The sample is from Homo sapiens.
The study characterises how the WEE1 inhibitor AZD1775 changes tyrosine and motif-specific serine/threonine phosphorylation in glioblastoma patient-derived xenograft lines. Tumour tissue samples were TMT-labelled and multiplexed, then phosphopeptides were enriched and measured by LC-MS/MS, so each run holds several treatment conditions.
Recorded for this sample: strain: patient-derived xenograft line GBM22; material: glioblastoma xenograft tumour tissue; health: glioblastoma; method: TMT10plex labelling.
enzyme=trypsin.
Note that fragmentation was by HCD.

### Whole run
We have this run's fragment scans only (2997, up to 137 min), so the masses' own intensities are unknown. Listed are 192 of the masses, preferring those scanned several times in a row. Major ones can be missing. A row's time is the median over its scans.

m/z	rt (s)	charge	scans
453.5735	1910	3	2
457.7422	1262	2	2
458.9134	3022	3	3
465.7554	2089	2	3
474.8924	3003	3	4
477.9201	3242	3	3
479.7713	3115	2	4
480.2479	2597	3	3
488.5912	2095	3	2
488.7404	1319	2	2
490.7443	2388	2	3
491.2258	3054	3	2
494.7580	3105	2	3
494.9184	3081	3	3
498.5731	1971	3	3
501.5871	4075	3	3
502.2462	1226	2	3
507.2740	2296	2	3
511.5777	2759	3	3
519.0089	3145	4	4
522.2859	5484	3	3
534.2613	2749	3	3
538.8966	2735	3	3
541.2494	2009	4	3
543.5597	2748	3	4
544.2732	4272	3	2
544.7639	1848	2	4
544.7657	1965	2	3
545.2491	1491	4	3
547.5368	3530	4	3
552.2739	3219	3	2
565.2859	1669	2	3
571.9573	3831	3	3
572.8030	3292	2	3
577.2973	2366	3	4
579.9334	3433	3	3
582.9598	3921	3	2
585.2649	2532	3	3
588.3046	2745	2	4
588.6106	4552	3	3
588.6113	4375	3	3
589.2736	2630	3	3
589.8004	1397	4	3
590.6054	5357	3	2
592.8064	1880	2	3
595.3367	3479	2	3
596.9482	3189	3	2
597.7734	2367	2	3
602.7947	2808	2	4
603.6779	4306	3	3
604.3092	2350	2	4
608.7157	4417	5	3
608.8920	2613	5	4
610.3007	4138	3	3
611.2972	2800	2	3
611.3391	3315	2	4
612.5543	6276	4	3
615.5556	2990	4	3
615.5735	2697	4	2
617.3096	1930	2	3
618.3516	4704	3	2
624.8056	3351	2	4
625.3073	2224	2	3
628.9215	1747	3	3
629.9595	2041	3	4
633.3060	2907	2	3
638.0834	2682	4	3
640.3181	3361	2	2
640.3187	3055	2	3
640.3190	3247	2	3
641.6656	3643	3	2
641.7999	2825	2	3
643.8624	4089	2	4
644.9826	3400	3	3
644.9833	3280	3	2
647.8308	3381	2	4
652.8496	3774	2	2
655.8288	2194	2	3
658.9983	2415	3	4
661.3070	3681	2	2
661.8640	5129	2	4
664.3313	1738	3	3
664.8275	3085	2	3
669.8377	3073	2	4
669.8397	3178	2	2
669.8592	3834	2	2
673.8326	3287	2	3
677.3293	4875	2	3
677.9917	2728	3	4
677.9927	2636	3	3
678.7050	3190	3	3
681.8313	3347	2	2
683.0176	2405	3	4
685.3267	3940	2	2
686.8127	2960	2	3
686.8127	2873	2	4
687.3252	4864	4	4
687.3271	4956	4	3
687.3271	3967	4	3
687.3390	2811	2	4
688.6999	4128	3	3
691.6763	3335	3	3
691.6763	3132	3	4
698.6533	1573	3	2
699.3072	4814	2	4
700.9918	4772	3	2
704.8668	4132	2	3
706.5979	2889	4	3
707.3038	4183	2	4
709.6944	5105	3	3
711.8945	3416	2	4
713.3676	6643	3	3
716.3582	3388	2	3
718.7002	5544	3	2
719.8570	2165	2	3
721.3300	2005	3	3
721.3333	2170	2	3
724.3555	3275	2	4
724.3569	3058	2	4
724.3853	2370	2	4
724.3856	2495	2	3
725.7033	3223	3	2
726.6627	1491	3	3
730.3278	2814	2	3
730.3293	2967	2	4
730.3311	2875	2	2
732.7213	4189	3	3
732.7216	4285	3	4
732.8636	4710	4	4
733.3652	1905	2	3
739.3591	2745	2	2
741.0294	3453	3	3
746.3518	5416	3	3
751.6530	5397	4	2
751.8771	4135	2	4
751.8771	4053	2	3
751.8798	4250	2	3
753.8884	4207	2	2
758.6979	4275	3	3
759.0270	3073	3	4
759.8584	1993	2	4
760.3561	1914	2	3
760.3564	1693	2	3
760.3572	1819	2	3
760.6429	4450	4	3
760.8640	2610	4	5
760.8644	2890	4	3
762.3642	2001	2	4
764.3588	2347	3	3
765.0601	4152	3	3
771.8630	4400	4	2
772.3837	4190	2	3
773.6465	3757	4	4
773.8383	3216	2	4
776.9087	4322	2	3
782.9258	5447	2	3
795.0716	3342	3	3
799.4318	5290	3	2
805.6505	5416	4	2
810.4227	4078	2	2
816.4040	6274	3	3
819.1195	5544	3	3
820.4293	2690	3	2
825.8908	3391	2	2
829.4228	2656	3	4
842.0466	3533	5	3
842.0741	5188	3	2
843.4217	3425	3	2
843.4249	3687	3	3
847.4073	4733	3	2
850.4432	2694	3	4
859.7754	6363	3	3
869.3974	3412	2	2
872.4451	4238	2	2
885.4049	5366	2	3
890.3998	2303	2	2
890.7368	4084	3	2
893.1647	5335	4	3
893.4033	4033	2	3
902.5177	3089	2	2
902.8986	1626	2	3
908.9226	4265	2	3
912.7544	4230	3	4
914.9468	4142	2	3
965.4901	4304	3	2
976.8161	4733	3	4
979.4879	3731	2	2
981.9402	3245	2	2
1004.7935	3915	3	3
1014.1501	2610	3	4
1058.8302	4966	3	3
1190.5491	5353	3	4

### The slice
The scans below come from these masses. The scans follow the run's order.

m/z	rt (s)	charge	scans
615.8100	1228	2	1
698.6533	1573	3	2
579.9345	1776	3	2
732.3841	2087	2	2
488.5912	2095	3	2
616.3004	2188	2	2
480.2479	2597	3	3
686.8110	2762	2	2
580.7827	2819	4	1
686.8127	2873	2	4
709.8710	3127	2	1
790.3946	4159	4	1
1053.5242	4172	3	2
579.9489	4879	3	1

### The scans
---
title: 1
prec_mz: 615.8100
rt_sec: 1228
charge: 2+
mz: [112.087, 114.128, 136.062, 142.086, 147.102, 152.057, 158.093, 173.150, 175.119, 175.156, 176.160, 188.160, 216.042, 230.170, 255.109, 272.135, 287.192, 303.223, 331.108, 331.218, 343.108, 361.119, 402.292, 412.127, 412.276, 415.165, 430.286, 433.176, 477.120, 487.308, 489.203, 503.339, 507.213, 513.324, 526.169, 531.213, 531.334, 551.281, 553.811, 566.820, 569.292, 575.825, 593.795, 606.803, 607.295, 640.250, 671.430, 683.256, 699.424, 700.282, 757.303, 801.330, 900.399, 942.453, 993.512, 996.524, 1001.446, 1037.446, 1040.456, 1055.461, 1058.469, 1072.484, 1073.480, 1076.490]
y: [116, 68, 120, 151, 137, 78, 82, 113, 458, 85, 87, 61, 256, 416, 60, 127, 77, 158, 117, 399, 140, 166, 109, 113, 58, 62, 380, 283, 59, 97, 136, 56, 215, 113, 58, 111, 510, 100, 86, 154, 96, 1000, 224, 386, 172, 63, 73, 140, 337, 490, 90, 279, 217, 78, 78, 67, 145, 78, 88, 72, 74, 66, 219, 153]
Best hit: [+229.1629]-TVTPAY[+79.9663]NR (almost certain)
Peak labels: b3 531.334; y5 700.282; y1 175.119; tag ion 230.170; b1 331.218; precursor-H2O++ 606.803; b2 430.286; b5 699.424; y6 801.330; immonium Y(ph) 216.042; y7 900.399; precursor-NH3++ 607.295; a1 303.223; precursor-H3PO4++ 566.820; y5-NH3 683.256; y2-NH3 272.135; immonium R-NH3 112.087; b3-H2O 513.324; internal PAY[+79.9663] 412.127; a2 402.292; y1-NH3 158.093; b6 942.453; a5 671.430; internal PAY[+79.9663]N 526.169; b2-H2O 412.276; a3 503.339

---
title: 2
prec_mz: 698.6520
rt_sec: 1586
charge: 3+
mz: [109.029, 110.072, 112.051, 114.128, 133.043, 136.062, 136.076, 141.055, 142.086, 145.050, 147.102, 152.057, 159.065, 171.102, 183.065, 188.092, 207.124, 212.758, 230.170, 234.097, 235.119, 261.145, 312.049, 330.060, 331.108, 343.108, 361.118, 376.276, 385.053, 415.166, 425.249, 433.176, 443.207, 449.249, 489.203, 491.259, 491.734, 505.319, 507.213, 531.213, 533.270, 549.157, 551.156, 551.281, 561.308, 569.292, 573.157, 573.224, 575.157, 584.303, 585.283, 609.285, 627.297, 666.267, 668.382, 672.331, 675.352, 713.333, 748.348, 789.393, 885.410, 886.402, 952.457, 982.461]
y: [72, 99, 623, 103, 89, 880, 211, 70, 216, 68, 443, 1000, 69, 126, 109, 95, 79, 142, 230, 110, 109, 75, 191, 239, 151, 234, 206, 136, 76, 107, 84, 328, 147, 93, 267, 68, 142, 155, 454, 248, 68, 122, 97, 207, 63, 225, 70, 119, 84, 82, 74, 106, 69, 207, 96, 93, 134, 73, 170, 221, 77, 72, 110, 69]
Best hit: [+229.1629]-TTENNYC[+57.0215]PHY[+79.9663]EK[+229.1629] (almost certain)
Peak labels: tag ion 230.170; b5 789.393; immonium Y 136.076; y3 748.348; y2 505.319; y4++ 443.207; y5++ 491.734; y1 376.276; b4 675.352; b6 952.457; immonium H 110.072; immonium C(cam) 133.043; y4 885.410; y5 982.461; b3 561.308

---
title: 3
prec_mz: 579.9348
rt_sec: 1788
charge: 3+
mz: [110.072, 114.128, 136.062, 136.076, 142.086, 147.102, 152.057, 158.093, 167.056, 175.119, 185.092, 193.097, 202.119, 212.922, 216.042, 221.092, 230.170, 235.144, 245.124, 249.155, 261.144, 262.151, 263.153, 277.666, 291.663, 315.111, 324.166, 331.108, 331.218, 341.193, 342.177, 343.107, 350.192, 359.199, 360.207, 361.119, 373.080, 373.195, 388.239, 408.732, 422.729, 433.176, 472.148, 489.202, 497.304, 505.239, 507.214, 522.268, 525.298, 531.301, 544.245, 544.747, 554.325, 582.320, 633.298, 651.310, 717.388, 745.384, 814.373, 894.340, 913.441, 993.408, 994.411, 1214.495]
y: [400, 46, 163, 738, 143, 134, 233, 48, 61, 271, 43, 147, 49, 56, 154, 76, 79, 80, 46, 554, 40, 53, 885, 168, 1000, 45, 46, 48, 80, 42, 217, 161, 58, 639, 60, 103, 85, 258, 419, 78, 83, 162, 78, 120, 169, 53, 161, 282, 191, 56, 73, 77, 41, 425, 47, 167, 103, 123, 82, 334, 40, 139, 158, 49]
Best hit: [+229.1629]-TGHGYVY[+79.9663]EYPSR (almost certain)
Peak labels: b4++ 291.663; b3++ 263.153; immonium Y 136.076; b4 582.320; b2 388.239; immonium H 110.072; y6 894.340; y4 522.268; y1 175.119; b5++ 373.195; y3-NH3 342.177; b3 525.298; a3 497.304; y5 651.310; internal VY[+79.9663] 343.107; y7 13C 994.411; immonium Y(ph) 216.042; internal GY-CO 193.097; y7 993.408; b5 745.384; a5 717.388; internal Y[+79.9663]E 373.080; b6++ 422.729; b1 331.218; tag ion 230.170; internal VY[+79.9663]E 472.148; b7++ 13C 544.747; internal GY 221.092; b7++ 544.245; y4-NH3 505.239; y2 262.151; y1-NH3 158.093; y5-H2O 633.298; y2-NH3 245.124; internal VY[+79.9663]-CO 315.111; internal PS 185.092; y3-H2O 341.193; a4 554.325

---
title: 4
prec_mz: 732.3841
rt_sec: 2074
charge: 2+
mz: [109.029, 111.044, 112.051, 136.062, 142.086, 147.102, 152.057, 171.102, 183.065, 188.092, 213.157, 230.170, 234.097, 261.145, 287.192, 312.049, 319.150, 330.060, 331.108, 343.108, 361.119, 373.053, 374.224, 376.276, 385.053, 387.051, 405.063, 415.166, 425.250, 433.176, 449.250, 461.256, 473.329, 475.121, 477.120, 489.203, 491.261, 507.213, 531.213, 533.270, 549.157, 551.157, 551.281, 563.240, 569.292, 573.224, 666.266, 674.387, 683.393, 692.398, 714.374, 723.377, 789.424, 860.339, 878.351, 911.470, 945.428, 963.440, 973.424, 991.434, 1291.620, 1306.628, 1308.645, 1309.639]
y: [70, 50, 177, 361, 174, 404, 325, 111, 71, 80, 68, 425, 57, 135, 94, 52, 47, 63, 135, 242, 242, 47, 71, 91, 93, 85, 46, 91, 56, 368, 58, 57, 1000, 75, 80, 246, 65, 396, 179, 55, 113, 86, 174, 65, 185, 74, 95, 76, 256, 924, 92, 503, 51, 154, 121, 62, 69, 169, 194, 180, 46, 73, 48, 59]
Best hit: [+229.1629]-GSSY[+79.9663]SSIPK[+229.1629] (almost certain)
Peak labels: y2 473.329; precursor-H2O++ 723.377; tag ion 230.170; precursor-H3PO4++ 683.393; b7-H2O 973.424; b7 991.434; a7 963.440; b6-H2O 860.339; b6 878.351; b1 287.192; y1 376.276; b2 374.224; b3 461.256

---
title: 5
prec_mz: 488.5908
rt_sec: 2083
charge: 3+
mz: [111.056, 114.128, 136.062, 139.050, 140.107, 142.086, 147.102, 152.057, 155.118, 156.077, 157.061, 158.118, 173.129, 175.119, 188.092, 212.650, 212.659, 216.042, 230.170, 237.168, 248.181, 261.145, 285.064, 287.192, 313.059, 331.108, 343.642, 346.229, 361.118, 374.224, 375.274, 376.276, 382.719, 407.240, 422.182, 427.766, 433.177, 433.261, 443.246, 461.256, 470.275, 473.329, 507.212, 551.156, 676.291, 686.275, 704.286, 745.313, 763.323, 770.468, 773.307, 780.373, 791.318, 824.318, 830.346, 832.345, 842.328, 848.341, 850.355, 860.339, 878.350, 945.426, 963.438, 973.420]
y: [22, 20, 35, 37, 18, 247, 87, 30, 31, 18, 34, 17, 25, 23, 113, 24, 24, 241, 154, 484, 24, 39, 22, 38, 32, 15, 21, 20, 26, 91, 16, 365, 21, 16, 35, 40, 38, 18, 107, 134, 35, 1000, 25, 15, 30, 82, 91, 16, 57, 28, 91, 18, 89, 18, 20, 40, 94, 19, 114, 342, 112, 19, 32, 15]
Same neutral mass as scan 4, in a different charge state and at about the same time. The peaks in common include scan 4's b1, b2, b3, b6, y1 and y2.
Best hit: [+229.1629]-GSSY[+79.9663]SSIPK[+229.1629] (almost certain)
Peak labels: y2 473.329; y2++ 237.168; y1 376.276; b6-H2O 860.339; immonium Y(ph) 216.042; tag ion 230.170; b3 461.256; a6 850.355; b6 878.350; b3-H2O 443.246; b2 374.224; b5-H2O 773.307; b4 704.286; b5 791.318; b4-H2O 686.275; a5 763.323; b1 287.192; a4 676.291; a2 346.229; a3 433.261; b7-H2O 973.420

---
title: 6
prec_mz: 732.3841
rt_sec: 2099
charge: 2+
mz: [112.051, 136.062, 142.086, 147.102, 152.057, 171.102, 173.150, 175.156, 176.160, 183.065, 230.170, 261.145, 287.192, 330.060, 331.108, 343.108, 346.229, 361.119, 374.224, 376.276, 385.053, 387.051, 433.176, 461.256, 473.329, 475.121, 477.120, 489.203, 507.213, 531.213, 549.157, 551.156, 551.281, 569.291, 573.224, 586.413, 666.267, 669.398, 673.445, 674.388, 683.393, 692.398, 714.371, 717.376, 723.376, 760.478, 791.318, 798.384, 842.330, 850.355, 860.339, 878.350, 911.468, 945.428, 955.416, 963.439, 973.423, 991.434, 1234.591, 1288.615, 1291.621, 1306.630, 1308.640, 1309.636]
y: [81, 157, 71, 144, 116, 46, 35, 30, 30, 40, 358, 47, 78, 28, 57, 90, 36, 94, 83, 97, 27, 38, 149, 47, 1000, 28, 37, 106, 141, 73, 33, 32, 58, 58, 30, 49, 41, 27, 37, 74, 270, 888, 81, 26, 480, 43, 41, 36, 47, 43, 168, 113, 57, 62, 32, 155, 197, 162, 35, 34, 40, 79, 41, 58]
The same precursor as scan 4 and at about the same time. The peaks in common include that scan's b1, b2, b3, b6, b7, y1 and y2.
Best hit: [+229.1629]-GSSY[+79.9663]SSIPK[+229.1629] (almost certain)
Peak labels: y2 473.329; precursor-H2O++ 723.376; tag ion 230.170; precursor-H3PO4++ 683.393; b7-H2O 973.423; b6-H2O 860.339; b7 991.434; a7 963.439; b6 878.350; y1 376.276; b2 374.224; b1 287.192; y3 586.413; b3 461.256; a6 850.355; y5 760.478; b5 791.318; y4 673.445; a2 346.229

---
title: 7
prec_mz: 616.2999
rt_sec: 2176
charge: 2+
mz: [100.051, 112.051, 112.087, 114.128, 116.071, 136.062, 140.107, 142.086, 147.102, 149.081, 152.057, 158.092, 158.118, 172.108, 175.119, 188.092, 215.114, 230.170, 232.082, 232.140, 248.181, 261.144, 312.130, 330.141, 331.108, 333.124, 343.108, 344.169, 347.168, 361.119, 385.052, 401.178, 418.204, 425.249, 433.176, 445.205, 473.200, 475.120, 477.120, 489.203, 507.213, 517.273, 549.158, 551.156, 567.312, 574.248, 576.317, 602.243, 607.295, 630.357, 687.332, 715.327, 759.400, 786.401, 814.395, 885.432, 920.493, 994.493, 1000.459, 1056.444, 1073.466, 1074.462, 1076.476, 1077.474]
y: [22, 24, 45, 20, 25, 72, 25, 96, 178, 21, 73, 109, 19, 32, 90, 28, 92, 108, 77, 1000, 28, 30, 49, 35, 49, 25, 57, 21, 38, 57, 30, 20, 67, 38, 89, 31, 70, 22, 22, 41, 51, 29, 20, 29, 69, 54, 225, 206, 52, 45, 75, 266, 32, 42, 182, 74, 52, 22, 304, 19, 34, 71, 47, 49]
Best hit: [+229.1629]-Y[+79.9663]EIVADGR (almost certain)
Peak labels: y2 232.140; b6 1000.459; b3 715.327; b2 602.243; b4 814.395; y1-NH3 158.092; tag ion 230.170; y2-NH3 215.114; y1 175.119; a3 687.332; b5 885.432; b1 473.200; precursor-H3PO4++ 567.312; y4 418.204; a2 574.248; precursor-H2O++ 607.295; y6 630.357; immonium R-NH3 112.087; a4 786.401; y3 347.168; y3-NH3 330.141; y7 759.400; a1 445.205; y5 517.273; y4-NH3 401.178

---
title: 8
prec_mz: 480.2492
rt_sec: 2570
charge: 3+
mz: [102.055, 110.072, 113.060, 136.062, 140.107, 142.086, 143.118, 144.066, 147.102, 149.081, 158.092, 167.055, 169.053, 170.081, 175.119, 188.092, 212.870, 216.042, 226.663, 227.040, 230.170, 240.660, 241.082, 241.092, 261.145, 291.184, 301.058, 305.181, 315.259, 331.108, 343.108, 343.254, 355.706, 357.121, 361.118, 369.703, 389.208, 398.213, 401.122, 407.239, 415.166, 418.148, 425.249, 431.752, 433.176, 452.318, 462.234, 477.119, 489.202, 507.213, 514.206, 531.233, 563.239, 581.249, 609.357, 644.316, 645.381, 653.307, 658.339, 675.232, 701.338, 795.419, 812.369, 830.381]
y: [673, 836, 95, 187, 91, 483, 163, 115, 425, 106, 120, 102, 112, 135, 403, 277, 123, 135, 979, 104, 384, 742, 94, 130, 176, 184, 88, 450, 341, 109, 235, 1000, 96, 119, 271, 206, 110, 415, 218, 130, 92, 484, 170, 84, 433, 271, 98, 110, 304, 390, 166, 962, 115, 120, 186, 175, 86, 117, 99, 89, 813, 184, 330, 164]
Best hit: [+229.1629]-LHEEGIIY[+79.9663]R (almost certain)
Peak labels: b1 343.254; y3 531.233; immonium H 110.072; y5 701.338; b2++ 240.660; immonium E 102.055; y2 418.148; b3++ 305.181; b5++ 398.213; y1 175.119; tag ion 230.170; a1 315.259; y6-H2O 812.369; a2 452.318; y2-NH3 401.122; b4++ 369.703; b3 609.357; b5 795.419; y4 644.316; y3-NH3 514.206; y6 830.381; immonium Y(ph) 216.042; y1-NH3 158.092; internal IY[+79.9663] 357.121; b5-H2O++ 389.208

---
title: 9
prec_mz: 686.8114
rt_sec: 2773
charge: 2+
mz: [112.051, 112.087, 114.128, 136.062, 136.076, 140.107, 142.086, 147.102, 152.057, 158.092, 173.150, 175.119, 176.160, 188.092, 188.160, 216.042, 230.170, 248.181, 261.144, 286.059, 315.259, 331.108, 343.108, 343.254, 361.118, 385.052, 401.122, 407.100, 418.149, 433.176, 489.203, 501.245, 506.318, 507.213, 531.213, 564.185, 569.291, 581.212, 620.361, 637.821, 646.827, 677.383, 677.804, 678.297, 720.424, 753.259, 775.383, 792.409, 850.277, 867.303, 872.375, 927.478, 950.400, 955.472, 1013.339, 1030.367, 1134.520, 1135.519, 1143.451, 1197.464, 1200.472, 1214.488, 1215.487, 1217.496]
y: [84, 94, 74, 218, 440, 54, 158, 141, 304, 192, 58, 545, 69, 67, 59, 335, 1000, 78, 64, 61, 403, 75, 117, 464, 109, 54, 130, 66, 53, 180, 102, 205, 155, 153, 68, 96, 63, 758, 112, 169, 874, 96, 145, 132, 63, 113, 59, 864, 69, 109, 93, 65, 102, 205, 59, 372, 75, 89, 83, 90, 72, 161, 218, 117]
Best hit: [+229.1629]-IYNGDYY[+79.9663]R (almost certain)
Peak labels: tag ion 230.170; b5 792.409; y3 581.212; y1 175.119; b1 343.254; immonium Y 136.076; a1 315.259; y7 1030.367; immonium Y(ph) 216.042; b6 955.472; y1-NH3 158.092; precursor-H3PO4++ 637.821; b2 506.318; precursor-H2O++ 677.804; precursor-NH3++ 678.297; y2-NH3 401.122; y5 753.259; b3 620.361; y6 867.303; y3-NH3 564.185; b4 677.383; immonium R-NH3 112.087; y6-NH3 850.277; internal YY[+79.9663] 407.100; a6 927.478; b5-NH3 775.383; y7-NH3 1013.339; y2 418.149

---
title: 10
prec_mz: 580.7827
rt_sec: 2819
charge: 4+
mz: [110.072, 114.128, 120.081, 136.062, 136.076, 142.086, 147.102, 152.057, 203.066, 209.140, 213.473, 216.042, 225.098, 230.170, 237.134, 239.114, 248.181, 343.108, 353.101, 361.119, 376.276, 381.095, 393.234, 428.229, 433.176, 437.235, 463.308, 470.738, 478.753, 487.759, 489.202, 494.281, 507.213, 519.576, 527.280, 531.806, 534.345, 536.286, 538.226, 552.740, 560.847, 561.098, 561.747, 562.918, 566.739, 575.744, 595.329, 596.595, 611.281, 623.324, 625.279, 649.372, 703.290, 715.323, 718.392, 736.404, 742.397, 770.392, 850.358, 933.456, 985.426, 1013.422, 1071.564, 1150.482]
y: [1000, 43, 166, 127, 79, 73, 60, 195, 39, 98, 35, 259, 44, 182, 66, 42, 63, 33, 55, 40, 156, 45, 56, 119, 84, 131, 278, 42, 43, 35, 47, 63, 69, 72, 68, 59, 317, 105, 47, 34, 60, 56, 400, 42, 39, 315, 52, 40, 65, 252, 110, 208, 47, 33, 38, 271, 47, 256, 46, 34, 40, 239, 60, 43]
Best hit: [+229.1629]-YTEFY[+79.9663]HVPTHSDASK[+229.1629] (almost certain)
Peak labels: immonium H 110.072; y3 534.345; b6++ 575.744; y2 463.308; y5 736.404; immonium Y(ph) 216.042; b4 770.392; b3 623.324; b5 1013.422; y4 649.372; tag ion 230.170; immonium F 120.081; y1 376.276; y6++ 437.235; y6-H2O++ 428.229; b7++ 625.279; y8++ 536.286; internal HV-CO 209.140; immonium Y 136.076; y8-H2O++ 527.280; internal HV 237.134; b2 494.281; y8 1071.564; b1 393.234; internal Y[+79.9663]H-CO 353.101; a3 595.329; a4 742.397; internal PTHSD 538.226; internal Y[+79.9663]H 381.095; internal HS 225.098; y7-H2O++ 478.753; b6 1150.482; internal TH 239.114; a5 985.426; b6-H2O++ 566.739; internal SD 203.066; y5-H2O 718.392; y7++ 487.759; b9-H2O++ 715.323

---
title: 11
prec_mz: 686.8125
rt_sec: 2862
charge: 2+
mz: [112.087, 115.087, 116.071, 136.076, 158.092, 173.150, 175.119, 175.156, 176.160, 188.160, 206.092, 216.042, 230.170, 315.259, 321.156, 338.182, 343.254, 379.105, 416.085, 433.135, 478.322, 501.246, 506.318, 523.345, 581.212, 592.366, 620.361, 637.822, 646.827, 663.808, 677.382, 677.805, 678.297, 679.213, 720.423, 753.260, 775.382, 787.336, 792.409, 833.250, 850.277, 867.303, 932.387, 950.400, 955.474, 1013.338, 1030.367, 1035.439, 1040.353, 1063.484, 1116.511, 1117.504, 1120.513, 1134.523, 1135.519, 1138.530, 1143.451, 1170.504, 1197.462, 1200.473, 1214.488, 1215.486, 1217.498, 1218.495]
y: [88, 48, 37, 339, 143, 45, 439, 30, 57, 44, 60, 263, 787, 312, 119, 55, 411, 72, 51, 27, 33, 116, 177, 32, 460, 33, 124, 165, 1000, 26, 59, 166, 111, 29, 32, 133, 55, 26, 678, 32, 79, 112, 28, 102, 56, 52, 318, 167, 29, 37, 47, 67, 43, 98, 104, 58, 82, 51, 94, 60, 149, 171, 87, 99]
The same precursor as scan 9. A modification may sit on another residue here, which would move the fragments between the two sites. Recurring here: scan 9's b3, b4, b5, y1, y3, y5, y6 and y7.
Best hit: [+229.1629]-IYNGDY[+79.9663]YR (almost certain)
Peak labels: tag ion 230.170; b5 792.409; y3 581.212; y1 175.119; b1 343.254; immonium Y 136.076; y7 1030.367; a1 315.259; immonium Y(ph) 216.042; b2 506.318; b6 1035.439; precursor-H2O++ 677.805; precursor-H3PO4++ 637.822; y1-NH3 158.092; y5 753.260; b3 620.361; y2-NH3 321.156; y6 867.303; precursor-NH3++ 678.297; immonium R-NH3 112.087; y6-NH3 850.277; b4 677.382; y2 338.182; b5-NH3 775.382; y7-NH3 1013.338; internal GDY[+79.9663] 416.085; a3 592.366; a2 478.322; y4-NH3 679.213

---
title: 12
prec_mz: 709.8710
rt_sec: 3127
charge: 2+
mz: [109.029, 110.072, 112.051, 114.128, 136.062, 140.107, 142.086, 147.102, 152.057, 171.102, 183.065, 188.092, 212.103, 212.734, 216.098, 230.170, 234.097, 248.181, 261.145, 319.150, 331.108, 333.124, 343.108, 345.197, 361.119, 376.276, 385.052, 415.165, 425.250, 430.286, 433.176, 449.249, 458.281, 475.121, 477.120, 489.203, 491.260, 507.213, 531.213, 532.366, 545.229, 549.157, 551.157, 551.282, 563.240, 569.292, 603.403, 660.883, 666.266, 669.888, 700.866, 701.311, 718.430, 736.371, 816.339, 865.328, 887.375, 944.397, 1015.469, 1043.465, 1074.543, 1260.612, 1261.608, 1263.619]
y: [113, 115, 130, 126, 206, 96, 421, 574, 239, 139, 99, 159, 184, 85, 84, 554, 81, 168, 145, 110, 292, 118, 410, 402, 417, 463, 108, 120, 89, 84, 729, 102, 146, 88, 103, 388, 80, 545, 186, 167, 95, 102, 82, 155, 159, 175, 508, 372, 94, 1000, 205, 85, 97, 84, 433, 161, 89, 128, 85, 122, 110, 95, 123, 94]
Best hit: [+229.1629]-DLY[+79.9663]DAGVK[+229.1629] (almost certain)
Peak labels: tag ion 230.170; y4 603.403; y1 376.276; b4 816.339; b1 345.197; precursor-H3PO4++ 660.883; precursor-H2O++ 700.866; y3 532.366; b2 458.281; b6 944.397; b7 1043.465; y7 1074.543; y5 718.430; b5 887.375; b3 701.311; a7 1015.469; a2 430.286

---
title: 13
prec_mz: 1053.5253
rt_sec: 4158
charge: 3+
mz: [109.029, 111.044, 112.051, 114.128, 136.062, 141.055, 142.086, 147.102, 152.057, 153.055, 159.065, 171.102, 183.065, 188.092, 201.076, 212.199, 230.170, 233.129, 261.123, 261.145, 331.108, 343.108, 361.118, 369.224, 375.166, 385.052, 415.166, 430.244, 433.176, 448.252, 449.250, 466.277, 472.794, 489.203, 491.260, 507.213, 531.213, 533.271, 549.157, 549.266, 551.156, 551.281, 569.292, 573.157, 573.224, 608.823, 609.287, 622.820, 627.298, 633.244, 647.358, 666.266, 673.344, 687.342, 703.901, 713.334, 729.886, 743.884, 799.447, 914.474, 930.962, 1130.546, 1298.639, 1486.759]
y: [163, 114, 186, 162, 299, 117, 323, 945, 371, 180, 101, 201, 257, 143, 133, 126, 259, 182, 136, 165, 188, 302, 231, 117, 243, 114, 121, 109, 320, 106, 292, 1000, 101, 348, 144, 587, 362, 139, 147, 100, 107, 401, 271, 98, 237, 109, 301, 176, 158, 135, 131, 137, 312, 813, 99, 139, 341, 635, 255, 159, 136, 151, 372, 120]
Best hit: [+229.1629]-VK[+229.1629]EEGY[+79.9663]ELPYNPATDDYAVPPPR (highly likely)
Peak labels: y4 466.277; b7++ 687.342; b8++ 743.884; y12 1298.639; y4-NH3 449.250; tag ion 230.170; y7 799.447; internal PYN 375.166; b6++ 622.820; y8 914.474; y10 1130.546; b11++ 930.962; b8 1486.759; y3 369.224; b4++ 472.794

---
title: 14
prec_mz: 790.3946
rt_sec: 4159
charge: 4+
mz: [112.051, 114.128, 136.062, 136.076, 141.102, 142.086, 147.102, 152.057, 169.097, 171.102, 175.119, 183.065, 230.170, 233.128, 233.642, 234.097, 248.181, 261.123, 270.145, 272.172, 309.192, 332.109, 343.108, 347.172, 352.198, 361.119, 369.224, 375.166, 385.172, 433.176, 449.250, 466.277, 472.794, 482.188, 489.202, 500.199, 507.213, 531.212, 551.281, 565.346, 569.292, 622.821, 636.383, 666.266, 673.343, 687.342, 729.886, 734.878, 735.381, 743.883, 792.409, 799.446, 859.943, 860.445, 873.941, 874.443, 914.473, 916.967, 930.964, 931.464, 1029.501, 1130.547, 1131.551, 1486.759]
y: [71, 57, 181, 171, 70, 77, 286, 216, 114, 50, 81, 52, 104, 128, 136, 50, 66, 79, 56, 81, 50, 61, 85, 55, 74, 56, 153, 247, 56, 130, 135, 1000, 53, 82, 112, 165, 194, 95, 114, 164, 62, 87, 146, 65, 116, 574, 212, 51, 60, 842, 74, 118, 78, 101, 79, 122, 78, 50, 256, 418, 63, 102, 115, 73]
The same neutral mass as scan 13, at another charge and at about the same time. The peaks in common include that scan's b8, b8++, b11++, y3, y4, y7, y8 and y10.
Best hit: [+229.1629]-VK[+229.1629]EEGY[+79.9663]ELPYNPATDDYAVPPPR (almost certain)
Peak labels: y4 466.277; b8++ 743.883; b7++ 687.342; b11++ 13C 931.464; b11++ 930.964; internal PYN 375.166; immonium Y 136.076; internal PATDD 500.199; y5 565.346; y3 369.224; y6 636.383; y4++ 233.642; y4-NH3 449.250; internal PY-CO 233.128; b10++ 13C 874.443; y7 799.446; y10 13C 1131.551; internal PA 169.097; tag ion 230.170; y10 1130.547; b6++ 622.821; y1 175.119; y2 272.172; b10++ 873.941; internal PY 261.123; y8 914.473; y3-NH3 352.198; b9++ 792.409; b8 1486.759; internal PA-CO 141.102; y9 1029.501; internal TDD 332.109; b8-H2O++ 13C 735.381; internal PAT 270.145; internal PATD 385.172; b4++ 472.794; b8-H2O++ 734.878

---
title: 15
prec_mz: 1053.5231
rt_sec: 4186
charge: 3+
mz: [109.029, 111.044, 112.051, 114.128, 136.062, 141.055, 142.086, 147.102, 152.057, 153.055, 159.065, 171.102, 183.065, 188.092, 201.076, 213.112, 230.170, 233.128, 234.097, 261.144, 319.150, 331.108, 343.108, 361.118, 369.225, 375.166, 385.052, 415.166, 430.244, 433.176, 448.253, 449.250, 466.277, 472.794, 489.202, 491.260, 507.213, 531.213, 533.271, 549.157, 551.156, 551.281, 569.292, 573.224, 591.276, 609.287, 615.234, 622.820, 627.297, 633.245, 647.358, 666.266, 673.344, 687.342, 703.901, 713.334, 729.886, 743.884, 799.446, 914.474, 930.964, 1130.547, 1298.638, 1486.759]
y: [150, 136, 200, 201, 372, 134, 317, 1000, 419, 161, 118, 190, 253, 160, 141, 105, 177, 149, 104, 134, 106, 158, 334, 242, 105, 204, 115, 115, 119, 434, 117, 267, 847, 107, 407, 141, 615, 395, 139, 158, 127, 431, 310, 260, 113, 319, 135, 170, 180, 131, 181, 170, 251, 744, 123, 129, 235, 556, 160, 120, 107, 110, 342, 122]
Same neutral mass as scan 14, at another charge and at about the same time. Shared peaks include that scan's b8, b8++, b11++, y3, y4, y7, y8 and y10.
Best hit: [+229.1629]-VK[+229.1629]EEGY[+79.9663]ELPYNPATDDYAVPPPR (highly likely)
Peak labels: y4 466.277; b7++ 687.342; b8++ 743.884; y12 1298.638; y4-NH3 449.250; internal PYN 375.166; tag ion 230.170; b6++ 622.820; y7 799.446; b8 1486.759; y8 914.474; y10 1130.547; b4++ 472.794; b11++ 930.964; y3 369.225

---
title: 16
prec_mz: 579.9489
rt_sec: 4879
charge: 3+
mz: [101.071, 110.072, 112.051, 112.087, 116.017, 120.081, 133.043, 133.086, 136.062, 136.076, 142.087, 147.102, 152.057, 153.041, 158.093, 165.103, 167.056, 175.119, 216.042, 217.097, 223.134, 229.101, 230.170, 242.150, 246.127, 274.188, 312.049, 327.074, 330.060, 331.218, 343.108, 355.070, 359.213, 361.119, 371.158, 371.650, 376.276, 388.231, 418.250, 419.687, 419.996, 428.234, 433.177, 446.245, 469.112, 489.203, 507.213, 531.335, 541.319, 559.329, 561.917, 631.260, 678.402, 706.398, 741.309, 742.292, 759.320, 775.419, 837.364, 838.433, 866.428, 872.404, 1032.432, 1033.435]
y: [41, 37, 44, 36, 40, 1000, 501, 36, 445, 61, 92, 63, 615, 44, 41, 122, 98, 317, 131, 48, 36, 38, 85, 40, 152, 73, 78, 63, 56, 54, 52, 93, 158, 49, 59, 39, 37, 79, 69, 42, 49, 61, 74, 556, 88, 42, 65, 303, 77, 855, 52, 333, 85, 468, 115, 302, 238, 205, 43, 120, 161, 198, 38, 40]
Best hit: [+229.1629]-ESIFC[+57.0215]IQY[+79.9663]NVR (almost certain)
Peak labels: immonium F 120.081; b3 559.329; b2 446.245; immonium C(cam) 133.043; b4 706.398; y4 631.260; y1 175.119; a3 531.335; y5-NH3 742.292; y5 759.320; y6 872.404; b5 866.428; b1 359.213; immonium Y(ph) 216.042; a5 838.433; a4 678.402; tag ion 230.170; y3 388.231; b3-H2O 541.319; y2 274.188; a2 418.250; b2-H2O 428.234; immonium Y 136.076; a1 331.218; immonium Q 101.071; y1-NH3 158.093; internal IQ 242.150; y7 13C 1033.435; y5-NH3++ 371.650; y7 1032.432; immonium R-NH3 112.087

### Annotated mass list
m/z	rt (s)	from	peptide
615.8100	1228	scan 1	[+229.1629]-TVTPAY[+79.9663]NR
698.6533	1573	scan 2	[+229.1629]-TTENNYC[+57.0215]PHY[+79.9663]EK[+229.1629]
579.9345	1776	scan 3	[+229.1629]-TGHGYVY[+79.9663]EYPSR
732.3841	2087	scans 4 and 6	[+229.1629]-GSSY[+79.9663]SSIPK[+229.1629]
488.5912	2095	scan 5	[+229.1629]-GSSY[+79.9663]SSIPK[+229.1629]
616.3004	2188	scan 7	[+229.1629]-Y[+79.9663]EIVADGR
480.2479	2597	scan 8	[+229.1629]-LHEEGIIY[+79.9663]R
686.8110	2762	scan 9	[+229.1629]-IYNGDYY[+79.9663]R
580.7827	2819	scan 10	[+229.1629]-YTEFY[+79.9663]HVPTHSDASK[+229.1629]
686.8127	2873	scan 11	[+229.1629]-IYNGDY[+79.9663]YR
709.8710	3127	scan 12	[+229.1629]-DLY[+79.9663]DAGVK[+229.1629]
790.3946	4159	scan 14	[+229.1629]-VK[+229.1629]EEGY[+79.9663]ELPYNPATDDYAVPPPR
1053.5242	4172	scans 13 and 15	[+229.1629]-VK[+229.1629]EEGY[+79.9663]ELPYNPATDDYAVPPPR
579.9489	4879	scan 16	[+229.1629]-ESIFC[+57.0215]IQY[+79.9663]NVR